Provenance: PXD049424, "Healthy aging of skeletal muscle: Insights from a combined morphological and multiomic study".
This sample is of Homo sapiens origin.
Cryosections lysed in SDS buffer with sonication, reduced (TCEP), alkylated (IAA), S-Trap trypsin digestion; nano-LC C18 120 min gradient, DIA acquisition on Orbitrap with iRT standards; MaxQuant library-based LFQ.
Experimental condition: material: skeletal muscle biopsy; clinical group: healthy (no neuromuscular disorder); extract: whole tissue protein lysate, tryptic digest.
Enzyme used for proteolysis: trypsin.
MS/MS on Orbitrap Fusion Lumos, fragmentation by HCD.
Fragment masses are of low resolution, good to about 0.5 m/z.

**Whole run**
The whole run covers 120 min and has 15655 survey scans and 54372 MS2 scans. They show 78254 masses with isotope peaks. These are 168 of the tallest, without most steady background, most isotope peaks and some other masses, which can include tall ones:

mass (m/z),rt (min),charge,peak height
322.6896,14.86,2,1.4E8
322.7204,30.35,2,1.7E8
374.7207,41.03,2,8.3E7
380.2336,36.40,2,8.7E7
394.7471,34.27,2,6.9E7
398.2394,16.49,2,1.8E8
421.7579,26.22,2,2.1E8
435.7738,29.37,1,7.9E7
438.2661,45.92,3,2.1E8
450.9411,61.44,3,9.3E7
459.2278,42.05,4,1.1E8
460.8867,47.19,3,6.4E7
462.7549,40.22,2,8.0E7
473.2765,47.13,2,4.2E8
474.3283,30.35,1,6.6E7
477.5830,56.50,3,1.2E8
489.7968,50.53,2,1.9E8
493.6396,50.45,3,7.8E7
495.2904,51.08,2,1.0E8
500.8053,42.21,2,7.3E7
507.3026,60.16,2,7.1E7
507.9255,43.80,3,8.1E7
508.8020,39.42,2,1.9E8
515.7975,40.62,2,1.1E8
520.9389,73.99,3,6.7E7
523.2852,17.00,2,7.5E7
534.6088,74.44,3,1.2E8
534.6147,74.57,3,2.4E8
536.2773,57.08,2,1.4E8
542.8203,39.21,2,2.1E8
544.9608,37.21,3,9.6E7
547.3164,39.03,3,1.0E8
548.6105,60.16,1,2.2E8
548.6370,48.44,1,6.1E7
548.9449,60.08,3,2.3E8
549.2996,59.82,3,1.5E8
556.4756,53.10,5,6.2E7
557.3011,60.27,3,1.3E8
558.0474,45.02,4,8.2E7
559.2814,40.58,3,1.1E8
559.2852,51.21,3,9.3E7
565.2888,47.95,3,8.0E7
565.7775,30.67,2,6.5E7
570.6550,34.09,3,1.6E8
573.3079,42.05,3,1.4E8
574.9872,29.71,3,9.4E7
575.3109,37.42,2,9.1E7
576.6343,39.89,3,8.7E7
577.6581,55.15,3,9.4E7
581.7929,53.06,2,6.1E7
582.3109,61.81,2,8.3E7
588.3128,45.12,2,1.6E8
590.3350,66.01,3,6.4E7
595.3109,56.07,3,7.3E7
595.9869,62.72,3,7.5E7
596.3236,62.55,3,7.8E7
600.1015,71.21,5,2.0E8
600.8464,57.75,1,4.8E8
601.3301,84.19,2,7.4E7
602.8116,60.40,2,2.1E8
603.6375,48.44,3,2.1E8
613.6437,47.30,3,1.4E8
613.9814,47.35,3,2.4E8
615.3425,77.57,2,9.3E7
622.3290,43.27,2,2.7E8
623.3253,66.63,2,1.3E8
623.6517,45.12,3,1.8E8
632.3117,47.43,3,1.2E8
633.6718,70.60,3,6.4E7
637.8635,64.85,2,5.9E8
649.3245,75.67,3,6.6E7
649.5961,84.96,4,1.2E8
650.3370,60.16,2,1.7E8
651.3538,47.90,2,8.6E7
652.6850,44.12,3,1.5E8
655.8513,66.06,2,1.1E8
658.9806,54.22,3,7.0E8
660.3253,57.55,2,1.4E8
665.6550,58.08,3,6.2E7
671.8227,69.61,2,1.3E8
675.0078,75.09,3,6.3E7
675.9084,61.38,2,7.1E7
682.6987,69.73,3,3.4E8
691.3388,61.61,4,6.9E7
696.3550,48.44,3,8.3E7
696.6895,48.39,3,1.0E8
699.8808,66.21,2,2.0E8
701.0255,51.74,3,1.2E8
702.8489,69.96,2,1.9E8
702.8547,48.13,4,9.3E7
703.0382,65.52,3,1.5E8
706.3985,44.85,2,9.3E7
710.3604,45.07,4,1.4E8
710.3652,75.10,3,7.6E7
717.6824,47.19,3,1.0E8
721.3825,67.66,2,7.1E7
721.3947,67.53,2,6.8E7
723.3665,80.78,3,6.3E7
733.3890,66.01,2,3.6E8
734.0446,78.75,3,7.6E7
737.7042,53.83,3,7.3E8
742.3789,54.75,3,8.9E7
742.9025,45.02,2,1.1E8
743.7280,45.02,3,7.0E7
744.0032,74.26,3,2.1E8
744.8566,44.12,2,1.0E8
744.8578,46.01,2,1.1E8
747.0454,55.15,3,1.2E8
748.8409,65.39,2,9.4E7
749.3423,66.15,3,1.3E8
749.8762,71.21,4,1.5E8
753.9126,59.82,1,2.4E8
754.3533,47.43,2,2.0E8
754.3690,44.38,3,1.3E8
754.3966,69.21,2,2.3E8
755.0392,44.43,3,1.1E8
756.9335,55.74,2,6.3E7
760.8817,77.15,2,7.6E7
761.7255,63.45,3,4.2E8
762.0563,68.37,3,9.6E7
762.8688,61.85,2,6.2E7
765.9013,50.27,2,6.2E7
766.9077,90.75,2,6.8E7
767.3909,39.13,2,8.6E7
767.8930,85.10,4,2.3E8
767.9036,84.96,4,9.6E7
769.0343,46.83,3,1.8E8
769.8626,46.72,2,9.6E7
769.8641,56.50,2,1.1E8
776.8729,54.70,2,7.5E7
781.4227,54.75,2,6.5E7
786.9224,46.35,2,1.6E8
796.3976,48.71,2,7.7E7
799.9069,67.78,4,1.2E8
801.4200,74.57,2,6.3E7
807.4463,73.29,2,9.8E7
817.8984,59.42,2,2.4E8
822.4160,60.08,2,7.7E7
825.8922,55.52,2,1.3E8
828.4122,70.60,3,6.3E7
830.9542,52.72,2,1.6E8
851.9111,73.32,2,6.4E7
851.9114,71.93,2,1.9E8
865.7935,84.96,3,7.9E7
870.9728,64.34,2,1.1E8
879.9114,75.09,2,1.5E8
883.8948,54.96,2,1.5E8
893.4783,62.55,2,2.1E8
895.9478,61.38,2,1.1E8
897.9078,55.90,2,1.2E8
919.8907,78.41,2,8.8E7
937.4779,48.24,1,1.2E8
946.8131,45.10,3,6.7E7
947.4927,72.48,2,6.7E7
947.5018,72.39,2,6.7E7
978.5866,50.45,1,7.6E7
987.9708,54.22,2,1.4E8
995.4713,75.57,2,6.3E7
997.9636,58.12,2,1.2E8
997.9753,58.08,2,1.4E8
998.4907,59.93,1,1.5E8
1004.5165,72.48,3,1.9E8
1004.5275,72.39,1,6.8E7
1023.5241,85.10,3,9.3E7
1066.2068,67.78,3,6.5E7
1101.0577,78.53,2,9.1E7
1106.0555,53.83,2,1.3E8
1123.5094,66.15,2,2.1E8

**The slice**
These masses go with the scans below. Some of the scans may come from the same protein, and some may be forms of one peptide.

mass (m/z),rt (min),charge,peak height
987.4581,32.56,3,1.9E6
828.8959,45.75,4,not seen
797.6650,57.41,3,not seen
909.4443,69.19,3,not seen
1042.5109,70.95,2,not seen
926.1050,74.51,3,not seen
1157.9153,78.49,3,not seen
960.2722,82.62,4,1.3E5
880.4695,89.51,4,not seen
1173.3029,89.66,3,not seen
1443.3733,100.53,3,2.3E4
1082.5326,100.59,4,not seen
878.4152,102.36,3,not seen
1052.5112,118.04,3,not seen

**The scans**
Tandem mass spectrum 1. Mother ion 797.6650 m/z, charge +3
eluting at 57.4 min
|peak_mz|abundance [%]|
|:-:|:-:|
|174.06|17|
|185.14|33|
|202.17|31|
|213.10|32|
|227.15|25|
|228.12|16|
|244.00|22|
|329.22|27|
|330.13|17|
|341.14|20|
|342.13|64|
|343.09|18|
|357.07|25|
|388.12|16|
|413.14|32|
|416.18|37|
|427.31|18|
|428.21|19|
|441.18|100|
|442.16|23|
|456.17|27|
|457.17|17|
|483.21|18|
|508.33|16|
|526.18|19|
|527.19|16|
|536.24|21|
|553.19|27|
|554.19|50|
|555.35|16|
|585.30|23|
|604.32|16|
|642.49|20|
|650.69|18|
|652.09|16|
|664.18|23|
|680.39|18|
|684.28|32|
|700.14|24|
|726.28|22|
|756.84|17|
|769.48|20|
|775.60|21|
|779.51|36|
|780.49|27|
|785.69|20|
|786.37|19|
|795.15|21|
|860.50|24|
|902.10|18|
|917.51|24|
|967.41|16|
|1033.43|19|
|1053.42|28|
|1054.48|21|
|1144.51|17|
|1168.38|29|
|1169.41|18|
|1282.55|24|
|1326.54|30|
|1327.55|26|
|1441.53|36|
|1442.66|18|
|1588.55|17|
Best hit: NSADGLNMFDGTDSCYFHSGPR
Match confidence: 0.99
Other contenders: none
Source protein: 1,4-alpha-glucan-branching enzyme (GBE1, Q04446)
Peak annotations: 329.22 y3, 416.18 y4, 553.19 y5, 700.14 y6, 1053.42 y9, 1168.38 y10, 1326.54 y12, 664.18 y12^2+, 1441.53 y13, 1588.55 y14, 795.15 y14^2+, 860.50 y15^2+, 917.51 y16^2+, 202.17 b2, 388.12 b4, 536.24 y5-NH3, 174.06 a2, 1054.48 y9 M+1, 1169.41 y10 M+1, 1327.55 y12 M+1, 1442.66 y13 M+1

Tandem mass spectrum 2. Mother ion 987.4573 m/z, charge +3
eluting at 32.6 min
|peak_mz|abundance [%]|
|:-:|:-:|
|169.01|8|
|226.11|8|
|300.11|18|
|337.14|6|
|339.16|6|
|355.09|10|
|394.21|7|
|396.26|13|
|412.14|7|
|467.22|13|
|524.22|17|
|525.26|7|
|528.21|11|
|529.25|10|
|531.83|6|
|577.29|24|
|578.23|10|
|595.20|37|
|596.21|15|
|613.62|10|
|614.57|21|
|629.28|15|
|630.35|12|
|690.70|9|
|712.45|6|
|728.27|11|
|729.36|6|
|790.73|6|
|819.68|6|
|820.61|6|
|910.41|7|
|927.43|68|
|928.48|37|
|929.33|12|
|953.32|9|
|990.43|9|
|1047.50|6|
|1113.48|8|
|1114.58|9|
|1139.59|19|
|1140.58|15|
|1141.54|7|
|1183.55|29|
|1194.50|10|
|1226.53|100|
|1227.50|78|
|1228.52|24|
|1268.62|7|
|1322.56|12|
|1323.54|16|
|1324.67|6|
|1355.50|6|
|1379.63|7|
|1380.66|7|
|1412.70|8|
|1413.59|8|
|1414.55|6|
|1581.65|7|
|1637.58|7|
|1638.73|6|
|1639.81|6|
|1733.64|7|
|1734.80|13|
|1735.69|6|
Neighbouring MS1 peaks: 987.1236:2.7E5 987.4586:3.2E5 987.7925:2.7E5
Best hit: unidentified

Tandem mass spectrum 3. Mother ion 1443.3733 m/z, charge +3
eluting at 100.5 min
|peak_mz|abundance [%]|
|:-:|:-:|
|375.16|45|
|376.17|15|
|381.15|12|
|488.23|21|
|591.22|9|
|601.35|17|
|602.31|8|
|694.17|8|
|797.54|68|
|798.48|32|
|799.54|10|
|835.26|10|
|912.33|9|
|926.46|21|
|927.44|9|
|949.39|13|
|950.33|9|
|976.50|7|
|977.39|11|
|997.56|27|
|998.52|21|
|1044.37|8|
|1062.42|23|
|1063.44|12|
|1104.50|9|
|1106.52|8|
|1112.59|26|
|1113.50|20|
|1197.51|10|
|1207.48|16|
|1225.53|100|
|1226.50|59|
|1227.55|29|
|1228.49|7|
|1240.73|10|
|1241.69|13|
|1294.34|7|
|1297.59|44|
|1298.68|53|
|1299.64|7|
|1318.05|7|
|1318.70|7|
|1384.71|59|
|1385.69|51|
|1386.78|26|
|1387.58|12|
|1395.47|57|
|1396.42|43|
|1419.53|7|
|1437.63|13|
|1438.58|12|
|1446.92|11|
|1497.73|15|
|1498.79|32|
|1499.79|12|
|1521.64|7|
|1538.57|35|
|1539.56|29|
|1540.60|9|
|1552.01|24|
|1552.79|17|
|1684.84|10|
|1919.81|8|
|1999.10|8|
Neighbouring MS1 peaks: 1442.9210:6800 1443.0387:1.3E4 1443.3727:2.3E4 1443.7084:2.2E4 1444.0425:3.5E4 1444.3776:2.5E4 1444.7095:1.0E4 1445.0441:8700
Best hit: KSDLFQDDLYPDTPGPEPALEADEWLSGQDAEPVLISLR picked at isotope +1
Match confidence: 0.80
Other contenders: KSDLFQDDLYPDTPGPEPALEADEWLSGQ(deam)DAEPVLISLR (0.10)
Source protein: Coronin-6 (CORO6, Q6QEF8)
Peak annotations, taking the likeliest candidate: 375.16 y3, 488.23 y4, 601.35 y5, 797.54 y7, 926.46 y8, 997.56 y9, 1112.59 y10, 1240.73 y11, 1297.59 y12, 1384.71 y13, 1497.73 y14, 1318.05 y24^2+, 1395.47 y26^2+, 1552.01 y29^2+, 591.22 b5, 949.39 b8, 1062.42 b9, 1225.53 b10, 1437.63 b12, 1538.57 b13, 1207.48 b10-H2O, 1419.53 b12-H2O, 1521.64 b13-NH3, 1197.51 a10, 1044.37 b19^2+ or b9-H2O, 376.17 y3 M+1, 602.31 y5 M+1, 798.48 y7 M+1, 927.44 y8 M+1, 950.33 b8 M+1, 998.52 y9 M+1, 1063.44 b9 M+1, 1113.50 y10 M+1, 1226.50 b10 M+1, 1385.69 y13 M+1, 1438.58 b12 M+1, 1539.56 b13 M+1

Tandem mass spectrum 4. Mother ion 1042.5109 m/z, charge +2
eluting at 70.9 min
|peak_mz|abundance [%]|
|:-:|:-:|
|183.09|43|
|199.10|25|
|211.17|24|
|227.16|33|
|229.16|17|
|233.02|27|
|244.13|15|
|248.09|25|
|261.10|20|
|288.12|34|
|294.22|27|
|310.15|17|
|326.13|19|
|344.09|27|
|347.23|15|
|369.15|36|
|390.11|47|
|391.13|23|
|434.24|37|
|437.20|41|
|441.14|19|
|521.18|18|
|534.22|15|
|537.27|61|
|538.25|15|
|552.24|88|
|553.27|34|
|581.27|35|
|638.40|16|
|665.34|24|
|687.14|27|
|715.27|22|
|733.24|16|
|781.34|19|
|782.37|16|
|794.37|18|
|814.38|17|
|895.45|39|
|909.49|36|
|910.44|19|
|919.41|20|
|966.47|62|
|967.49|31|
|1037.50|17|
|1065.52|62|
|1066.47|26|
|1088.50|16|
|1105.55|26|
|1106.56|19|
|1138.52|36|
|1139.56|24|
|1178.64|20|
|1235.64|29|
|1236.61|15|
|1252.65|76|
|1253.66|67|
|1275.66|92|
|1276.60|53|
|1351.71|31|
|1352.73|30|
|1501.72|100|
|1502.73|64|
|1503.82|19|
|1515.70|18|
Best hit: MEENLANRSHAELETALR
Match confidence: 0.25
Other contenders: none
Source protein: Glypican-1 (GPC1, P35052), if the peptide is right
Peak annotations: 288.12 y2, 261.10 b2, 390.11 b3, 814.38 y7-NH3, 1235.64 b11-H2O, 233.02 a2

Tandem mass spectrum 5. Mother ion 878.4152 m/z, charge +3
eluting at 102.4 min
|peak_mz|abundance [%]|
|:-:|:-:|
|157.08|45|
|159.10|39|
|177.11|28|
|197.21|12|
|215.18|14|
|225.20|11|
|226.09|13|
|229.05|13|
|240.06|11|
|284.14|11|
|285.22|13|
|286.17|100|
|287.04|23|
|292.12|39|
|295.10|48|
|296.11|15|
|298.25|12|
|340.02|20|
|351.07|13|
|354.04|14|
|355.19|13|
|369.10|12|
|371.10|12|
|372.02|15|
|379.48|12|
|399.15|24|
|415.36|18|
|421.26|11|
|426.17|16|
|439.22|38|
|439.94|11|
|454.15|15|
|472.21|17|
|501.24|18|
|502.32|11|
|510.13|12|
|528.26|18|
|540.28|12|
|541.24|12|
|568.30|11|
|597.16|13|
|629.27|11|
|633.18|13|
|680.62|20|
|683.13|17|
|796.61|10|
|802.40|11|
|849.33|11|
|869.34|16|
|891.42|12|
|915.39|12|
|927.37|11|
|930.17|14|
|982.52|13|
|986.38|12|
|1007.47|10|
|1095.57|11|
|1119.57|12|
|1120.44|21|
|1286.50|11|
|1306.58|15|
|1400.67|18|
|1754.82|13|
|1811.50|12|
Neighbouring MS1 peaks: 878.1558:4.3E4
Best hit: GVEIEGPLSTETNWDIAHMISGFE picked at isotope +1
Match confidence: 0.85
Other contenders: none
Source protein: Proteasome subunit beta type-4 (PSMB4, P28070)
Peak annotations: 295.10 y2, 439.22 y4, 891.42 y8, 1119.57 y10, 157.08 b2, 286.17 b3, 399.15 b4, 528.26 b5, 802.40 y7-H2O, 986.38 y9-H2O, 159.10 immonium W

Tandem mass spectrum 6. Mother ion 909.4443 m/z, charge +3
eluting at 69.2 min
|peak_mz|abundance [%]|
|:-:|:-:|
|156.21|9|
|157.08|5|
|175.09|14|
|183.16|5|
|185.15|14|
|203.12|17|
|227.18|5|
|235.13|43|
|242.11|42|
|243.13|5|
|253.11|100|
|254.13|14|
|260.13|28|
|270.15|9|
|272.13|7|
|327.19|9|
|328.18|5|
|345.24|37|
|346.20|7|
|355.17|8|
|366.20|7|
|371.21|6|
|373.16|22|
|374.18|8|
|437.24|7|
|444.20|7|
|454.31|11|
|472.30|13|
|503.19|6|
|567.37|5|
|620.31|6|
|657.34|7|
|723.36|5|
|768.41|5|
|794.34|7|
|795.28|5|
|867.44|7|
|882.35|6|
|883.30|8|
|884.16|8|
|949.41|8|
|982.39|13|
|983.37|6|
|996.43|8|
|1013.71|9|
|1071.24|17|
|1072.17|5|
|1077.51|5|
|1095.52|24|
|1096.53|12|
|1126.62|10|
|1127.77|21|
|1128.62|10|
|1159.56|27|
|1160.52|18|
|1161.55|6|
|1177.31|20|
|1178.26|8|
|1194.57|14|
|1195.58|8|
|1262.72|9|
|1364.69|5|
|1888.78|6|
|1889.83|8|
Best hit: unassigned

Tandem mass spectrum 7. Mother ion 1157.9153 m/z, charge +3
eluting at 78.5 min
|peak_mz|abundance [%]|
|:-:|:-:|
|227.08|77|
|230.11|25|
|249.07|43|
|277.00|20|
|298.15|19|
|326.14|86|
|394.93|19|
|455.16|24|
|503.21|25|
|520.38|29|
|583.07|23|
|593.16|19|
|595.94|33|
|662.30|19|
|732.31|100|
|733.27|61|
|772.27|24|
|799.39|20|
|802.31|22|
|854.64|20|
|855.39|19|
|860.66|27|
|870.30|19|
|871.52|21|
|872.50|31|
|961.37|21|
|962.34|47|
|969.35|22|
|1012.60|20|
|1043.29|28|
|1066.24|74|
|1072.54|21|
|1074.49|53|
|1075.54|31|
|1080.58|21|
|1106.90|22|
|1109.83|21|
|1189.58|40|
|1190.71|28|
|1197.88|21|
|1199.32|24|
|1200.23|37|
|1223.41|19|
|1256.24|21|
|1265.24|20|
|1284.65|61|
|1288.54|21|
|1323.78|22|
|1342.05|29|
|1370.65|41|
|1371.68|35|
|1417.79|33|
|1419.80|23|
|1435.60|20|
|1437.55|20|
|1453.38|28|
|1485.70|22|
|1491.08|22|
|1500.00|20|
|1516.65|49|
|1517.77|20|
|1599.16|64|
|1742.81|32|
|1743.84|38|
Best hit: YLPEVMGDGLANQINNPEVEVDITKPDMTIR
Match confidence: 0.99
Other contenders: none
Source protein: Glypican-1 (GPC1, P35052)
Peak annotations: 732.31 y6, 961.37 y8, 1074.49 y9, 1189.58 y10, 1288.54 y11, 1417.79 y12, 1516.65 y13, 1742.81 y15, 1106.90 y19^2+, 1284.65 y23^2+, 1342.05 y24^2+, 1435.60 y26^2+, 1485.70 y27^2+, 1066.24 y29^3+, 277.00 b2, 503.21 b4, 962.34 b9, 1256.24 b23^2+, 772.27 b7-H2O, 799.39 b15-H2O^2+, 969.35 b18-H2O^2+, 249.07 a2, 1199.32 y21^2+ or b22^2+, 1370.65 b25^2+ or y25^2+, 1190.71 y10 M+1, 1517.77 y13 M+1, 1743.84 y15 M+1

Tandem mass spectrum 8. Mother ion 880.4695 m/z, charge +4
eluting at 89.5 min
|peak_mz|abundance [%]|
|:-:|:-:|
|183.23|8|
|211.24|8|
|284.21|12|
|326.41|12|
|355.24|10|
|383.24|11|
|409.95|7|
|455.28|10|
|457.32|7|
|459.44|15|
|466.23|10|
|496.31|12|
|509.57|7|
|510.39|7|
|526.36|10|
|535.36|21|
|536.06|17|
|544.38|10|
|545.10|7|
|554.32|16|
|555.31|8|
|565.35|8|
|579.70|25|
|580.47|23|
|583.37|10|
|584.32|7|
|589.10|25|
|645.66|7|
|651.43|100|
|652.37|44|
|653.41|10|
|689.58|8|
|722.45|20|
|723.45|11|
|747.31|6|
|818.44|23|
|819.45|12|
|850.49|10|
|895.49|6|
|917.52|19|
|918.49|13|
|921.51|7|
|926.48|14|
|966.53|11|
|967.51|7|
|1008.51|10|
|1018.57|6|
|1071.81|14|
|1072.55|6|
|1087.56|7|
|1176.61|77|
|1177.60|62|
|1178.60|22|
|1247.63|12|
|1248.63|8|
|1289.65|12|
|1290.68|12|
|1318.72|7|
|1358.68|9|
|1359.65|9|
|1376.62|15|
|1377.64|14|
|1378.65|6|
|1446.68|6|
Best hit: LPPGVDPAAVTSALSPEGVLSIQAAPASAQAPPPAAAK picked at isotope +1
Match confidence: 0.50
Other contenders: LPPGVDPAAVTSALSPEGVLSIQ(deam)AAPASAQAPPPAAAK (0.15)
Source protein: Heat shock protein beta-6 (HSPB6, O14558), if the peptide is right
Peak annotations, taking the likeliest candidate: 457.32 y5, 554.32 y6, 651.43 y7, 326.41 y7^2+, 722.45 y8, 850.49 y9, 921.51 y10, 1008.51 y11, 1247.63 y14, 1318.72 y15, 1446.68 y16, 1071.81 y23^2+, 211.24 b2, 747.31 b8, 818.44 b9, 917.52 b10, 459.44 b10^2+, 1018.57 b11, 1289.65 b14, 1376.62 b15, 1087.56 b12-H2O, 1358.68 b15-H2O, 589.10 y13^2+ or b13^2+, 1176.61 y13 or b13, 555.31 y6 M+1, 652.37 y7 M+1, 723.45 y8 M+1, 819.45 b9 M+1, 918.49 b10 M+1, 1248.63 y14 M+1, 1290.68 b14 M+1, 1377.64 b15 M+1

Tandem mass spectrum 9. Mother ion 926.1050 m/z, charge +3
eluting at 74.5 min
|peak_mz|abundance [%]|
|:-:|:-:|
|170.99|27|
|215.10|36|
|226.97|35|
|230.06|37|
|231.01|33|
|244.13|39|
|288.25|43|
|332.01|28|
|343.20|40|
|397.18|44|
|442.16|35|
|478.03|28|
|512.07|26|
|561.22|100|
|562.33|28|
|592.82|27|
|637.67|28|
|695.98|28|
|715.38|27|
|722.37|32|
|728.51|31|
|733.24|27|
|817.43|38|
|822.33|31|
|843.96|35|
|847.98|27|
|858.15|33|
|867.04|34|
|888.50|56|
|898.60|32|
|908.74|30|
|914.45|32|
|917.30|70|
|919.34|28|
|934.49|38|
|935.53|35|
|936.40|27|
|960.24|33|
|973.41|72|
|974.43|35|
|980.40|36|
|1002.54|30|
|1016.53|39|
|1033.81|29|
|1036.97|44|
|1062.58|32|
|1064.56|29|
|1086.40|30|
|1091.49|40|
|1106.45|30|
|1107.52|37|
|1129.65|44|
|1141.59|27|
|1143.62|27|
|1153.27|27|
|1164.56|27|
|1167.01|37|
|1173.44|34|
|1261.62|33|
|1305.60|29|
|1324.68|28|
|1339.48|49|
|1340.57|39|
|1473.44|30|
Best hit: no reliable match

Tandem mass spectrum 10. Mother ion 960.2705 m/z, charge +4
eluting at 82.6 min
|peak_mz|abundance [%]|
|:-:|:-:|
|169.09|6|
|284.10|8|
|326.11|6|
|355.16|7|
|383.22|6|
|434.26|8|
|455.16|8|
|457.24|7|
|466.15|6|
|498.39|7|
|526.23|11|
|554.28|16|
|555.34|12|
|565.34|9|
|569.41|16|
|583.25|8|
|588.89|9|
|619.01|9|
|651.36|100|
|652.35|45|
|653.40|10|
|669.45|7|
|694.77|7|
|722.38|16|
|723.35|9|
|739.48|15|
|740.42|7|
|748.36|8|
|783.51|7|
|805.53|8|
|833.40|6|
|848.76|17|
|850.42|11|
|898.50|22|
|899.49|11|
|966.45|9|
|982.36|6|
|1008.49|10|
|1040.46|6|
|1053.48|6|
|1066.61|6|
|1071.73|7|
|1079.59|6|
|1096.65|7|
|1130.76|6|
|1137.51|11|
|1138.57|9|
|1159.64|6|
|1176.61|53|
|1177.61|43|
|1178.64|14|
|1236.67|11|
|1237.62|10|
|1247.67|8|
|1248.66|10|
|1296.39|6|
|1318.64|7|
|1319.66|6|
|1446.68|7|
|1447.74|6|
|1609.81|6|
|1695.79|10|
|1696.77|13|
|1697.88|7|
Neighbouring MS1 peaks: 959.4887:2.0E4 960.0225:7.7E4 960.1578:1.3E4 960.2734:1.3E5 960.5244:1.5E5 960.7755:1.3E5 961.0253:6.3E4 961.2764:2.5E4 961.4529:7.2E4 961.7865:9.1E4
Best hit: YRLPPGVDPAAVTSALSPEGVLSIQAAPASAQAPPPAAAK picked at isotope +1
Match confidence: 0.85
Other contenders: none
Source protein: Heat shock protein beta-6 (HSPB6, O14558)
Peak annotations: 457.24 y5, 554.28 y6, 651.36 y7, 326.11 y7^2+, 722.38 y8, 850.42 y9, 1008.49 y11, 1079.59 y12, 1176.61 y13, 588.89 y13^2+, 1247.67 y14, 1318.64 y15, 1446.68 y16, 1071.73 y23^2+, 783.51 b7, 898.50 b8, 498.39 b9^2+, 1066.61 b10, 1137.51 b11, 569.41 b11^2+, 1236.67 b12, 619.01 b12^2+, 669.45 b13^2+, 748.36 b15^2+, 1695.79 b17, 848.76 b17^2+, 833.40 y9-NH3, 1159.64 y13-NH3, 739.48 b15-H2O^2+, 1130.76 b23-H2O^2+, 652.35 y7 M+1, 723.35 y8 M+1, 899.49 b8 M+1, 1138.57 b11 M+1, 1177.61 y13 M+1, 1237.62 b12 M+1, 1447.74 y16 M+1, 1696.77 b17 M+1

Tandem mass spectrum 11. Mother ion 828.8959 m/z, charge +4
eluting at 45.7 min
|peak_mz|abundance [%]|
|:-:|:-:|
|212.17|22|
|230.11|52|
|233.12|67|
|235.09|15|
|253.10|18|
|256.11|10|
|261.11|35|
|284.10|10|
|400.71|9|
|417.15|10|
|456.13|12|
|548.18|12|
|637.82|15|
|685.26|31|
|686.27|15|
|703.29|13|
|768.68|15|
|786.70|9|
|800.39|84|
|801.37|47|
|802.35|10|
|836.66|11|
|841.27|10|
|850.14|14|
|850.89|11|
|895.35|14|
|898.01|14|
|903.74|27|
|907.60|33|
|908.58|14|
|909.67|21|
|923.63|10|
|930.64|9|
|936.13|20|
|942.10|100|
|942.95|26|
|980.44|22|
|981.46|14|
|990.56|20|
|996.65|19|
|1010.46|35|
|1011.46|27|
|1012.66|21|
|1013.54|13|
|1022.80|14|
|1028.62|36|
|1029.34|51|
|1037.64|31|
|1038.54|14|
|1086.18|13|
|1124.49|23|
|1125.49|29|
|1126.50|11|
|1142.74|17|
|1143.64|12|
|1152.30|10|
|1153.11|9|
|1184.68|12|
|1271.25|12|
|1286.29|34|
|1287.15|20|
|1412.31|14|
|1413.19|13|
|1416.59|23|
Best hit: TKPYPWGDGNHTLFHNSHVNPLPTGYEHP
Match confidence: 0.90
Other contenders: none
Source protein: Cytochrome c oxidase subunit 6A2, mitochondrial (COX6A2, Q02221)
Peak annotations: 253.10 y2, 703.29 y6, 800.39 y7, 400.71 y7^2+, 1010.46 y9, 1124.49 y10, 850.14 y15^2+, 980.44 y17^2+, 1184.68 y21^2+, 909.67 y24^3+, 1412.31 y25^2+, 942.10 y25^3+, 1028.62 y27^3+, 230.11 b2, 1152.30 b20^2+, 768.68 b20^3+, 235.09 y2-H2O, 685.26 y6-H2O, 895.35 y8-H2O, 212.17 b2-H2O, 1086.18 b19-H2O^2+, 923.63 y16^2+ or b25^3+, 686.27 y6-H2O M+1, 801.37 y7 M+1, 1011.46 y9 M+1

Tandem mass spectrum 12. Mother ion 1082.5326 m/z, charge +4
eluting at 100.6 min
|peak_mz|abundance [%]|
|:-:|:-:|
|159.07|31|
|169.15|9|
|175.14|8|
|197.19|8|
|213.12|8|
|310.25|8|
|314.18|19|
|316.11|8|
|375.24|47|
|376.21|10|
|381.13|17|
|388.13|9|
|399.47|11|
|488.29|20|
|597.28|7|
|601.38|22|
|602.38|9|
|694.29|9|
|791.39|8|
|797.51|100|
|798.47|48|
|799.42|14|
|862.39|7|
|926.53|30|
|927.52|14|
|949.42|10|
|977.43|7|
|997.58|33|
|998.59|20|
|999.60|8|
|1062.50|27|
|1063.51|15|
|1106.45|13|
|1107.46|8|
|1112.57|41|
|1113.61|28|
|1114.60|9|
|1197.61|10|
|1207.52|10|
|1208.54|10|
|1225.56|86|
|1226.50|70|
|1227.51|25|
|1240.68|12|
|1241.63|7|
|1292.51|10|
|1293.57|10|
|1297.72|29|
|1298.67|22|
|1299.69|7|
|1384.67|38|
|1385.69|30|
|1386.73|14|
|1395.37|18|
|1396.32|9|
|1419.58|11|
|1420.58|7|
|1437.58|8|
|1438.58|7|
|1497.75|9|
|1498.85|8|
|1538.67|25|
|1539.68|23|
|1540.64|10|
Best hit: KSDLFQDDLYPDTPGPEPALEADEWLSGQDAEPVLISLR
Match confidence: 0.90
Other contenders: none
Source protein: Coronin-6 (CORO6, Q6QEF8)
Peak annotations: 175.14 y1, 375.24 y3, 488.29 y4, 601.38 y5, 797.51 y7, 399.47 y7^2+, 926.53 y8, 997.58 y9, 1112.57 y10, 1240.68 y11, 1297.72 y12, 1384.67 y13, 1497.75 y14, 1395.37 y26^2+, 949.42 b8, 1062.50 b9, 1225.56 b10, 1437.58 b12, 1538.67 b13, 314.18 b3-NH3, 1207.52 b10-H2O, 1208.54 b10-NH3, 1419.58 b12-H2O, 1197.61 a10, 159.07 immonium W, 376.21 y3 M+1, 602.38 y5 M+1, 798.47 y7 M+1, 927.52 y8 M+1, 998.59 y9 M+1, 1063.51 b9 M+1, 1113.61 y10 M+1, 1226.50 b10 M+1, 1241.63 y11 M+1, 1298.67 y12 M+1, 1385.69 y13 M+1, 1438.58 b12 M+1, 1498.85 y14 M+1, 1539.68 b13 M+1

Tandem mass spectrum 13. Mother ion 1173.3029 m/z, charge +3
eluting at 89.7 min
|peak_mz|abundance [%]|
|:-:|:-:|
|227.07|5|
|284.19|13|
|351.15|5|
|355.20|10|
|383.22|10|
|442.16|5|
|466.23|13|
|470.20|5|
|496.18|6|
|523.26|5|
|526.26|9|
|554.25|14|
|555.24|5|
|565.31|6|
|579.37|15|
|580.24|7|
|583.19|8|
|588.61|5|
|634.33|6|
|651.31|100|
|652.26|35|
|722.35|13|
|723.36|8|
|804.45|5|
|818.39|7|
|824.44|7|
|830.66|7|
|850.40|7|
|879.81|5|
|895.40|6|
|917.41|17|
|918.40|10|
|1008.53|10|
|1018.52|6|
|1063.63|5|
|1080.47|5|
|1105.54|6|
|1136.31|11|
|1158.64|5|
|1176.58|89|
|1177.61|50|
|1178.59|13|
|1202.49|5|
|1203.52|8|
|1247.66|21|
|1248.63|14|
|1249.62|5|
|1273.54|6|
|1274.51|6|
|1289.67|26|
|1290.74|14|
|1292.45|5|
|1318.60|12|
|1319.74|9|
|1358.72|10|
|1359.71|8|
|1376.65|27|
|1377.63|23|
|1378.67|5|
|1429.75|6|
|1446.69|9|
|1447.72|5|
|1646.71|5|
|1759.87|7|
Best hit: LPPGVDPAAVTSALSPEGVLSIQAAPASAQAPPPAAAK
Match confidence: 0.99
Other contenders: none
Source protein: Heat shock protein beta-6 (HSPB6, O14558)
Peak annotations: 554.25 y6, 651.31 y7, 722.35 y8, 850.40 y9, 1008.53 y11, 1247.66 y14, 1318.60 y15, 1446.69 y16, 1646.71 y18, 1759.87 y19, 579.37 b6, 818.39 b9, 917.41 b10, 1018.52 b11, 1105.54 b12, 1289.67 b14, 1376.65 b15, 879.81 b19^2+, 1136.31 b24^2+, 634.33 y7-NH3, 1429.75 y16-NH3, 1358.72 b15-H2O, 1176.58 y13 or b13, 555.24 y6 M+1, 580.24 b6 M+1, 652.26 y7 M+1, 918.40 b10 M+1, 1248.63 y14 M+1, 1290.74 b14 M+1, 1319.74 y15 M+1, 1359.71 b15-H2O M+1, 1377.63 b15 M+1, 1447.72 y16 M+1

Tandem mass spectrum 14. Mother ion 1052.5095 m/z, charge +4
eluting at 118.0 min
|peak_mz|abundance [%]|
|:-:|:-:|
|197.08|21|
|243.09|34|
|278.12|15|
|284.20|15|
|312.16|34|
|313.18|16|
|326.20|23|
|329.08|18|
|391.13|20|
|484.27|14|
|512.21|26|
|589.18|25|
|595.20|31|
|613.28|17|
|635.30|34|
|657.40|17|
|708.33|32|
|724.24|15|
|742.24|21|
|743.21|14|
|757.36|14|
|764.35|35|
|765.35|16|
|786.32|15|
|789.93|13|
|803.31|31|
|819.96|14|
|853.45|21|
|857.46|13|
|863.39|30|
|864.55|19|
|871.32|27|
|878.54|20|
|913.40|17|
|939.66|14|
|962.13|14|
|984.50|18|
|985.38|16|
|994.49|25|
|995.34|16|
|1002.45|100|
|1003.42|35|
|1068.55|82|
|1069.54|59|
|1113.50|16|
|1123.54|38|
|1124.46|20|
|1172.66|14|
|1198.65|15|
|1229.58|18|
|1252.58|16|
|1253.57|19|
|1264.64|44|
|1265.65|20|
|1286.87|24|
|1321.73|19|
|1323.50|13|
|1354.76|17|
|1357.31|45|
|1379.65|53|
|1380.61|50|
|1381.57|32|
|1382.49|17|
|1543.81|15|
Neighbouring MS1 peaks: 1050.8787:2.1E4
Best hit: ERLQEELSQAESTIDELKEQVDAALGAEEMVEMLTDR picked at isotope +1
Match confidence: 0.90
Other contenders: none
Source protein: Dynactin subunit 1 (DCTN1, Q14203)
Peak annotations: 391.13 y3, 635.30 y5, 764.35 y6, 863.39 y7, 994.49 y8, 1123.54 y9, 1252.58 y10, 1323.50 y11, 1380.61 y12, 1113.50 b9, 657.40 b11^2+, 1321.73 b23^2+, 1357.31 b24^2+, 962.13 b26^3+, 757.36 a6, 765.35 y6 M+1, 864.55 y7 M+1, 995.34 y8 M+1, 1124.46 y9 M+1, 1381.57 y12 M+1

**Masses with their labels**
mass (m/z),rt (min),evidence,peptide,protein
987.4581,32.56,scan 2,unknown,-
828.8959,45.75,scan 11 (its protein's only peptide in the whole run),TKPYPWGDGNHTLFHNSHVNPLPTGYEHP,COX6A2 (rests on one peptide)
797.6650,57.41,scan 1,NSADGLNMFDGTDSCYFHSGPR,GBE1
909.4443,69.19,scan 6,unknown,-
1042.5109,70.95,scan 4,MEENLANRSHAELETALR (only a guess),"GPC1, if the peptide is right"
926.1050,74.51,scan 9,unknown,-
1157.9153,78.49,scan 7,YLPEVMGDGLANQINNPEVEVDITKPDMTIR,GPC1
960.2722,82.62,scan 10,YRLPPGVDPAAVTSALSPEGVLSIQAAPASAQAPPPAAAK picked at isotope +1,HSPB6
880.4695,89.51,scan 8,LPPGVDPAAVTSALSPEGVLSIQAAPASAQAPPPAAAK picked at isotope +1 (only a guess),"HSPB6, if the peptide is right"
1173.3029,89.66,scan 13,LPPGVDPAAVTSALSPEGVLSIQAAPASAQAPPPAAAK,HSPB6
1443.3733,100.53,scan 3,KSDLFQDDLYPDTPGPEPALEADEWLSGQDAEPVLISLR picked at isotope +1 (modification uncertain),CORO6
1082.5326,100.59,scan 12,KSDLFQDDLYPDTPGPEPALEADEWLSGQDAEPVLISLR,CORO6
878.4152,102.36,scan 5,GVEIEGPLSTETNWDIAHMISGFE picked at isotope +1,PSMB4
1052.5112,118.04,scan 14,ERLQEELSQAESTIDELKEQVDAALGAEEMVEMLTDR picked at isotope +1,DCTN1

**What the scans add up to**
- Scans 10 and 13: 2 peptides of Heat shock protein beta-6 (HSPB6, O14558). These scans cover residues 121-160 of its 160 residues. Scan 8 may belong here too.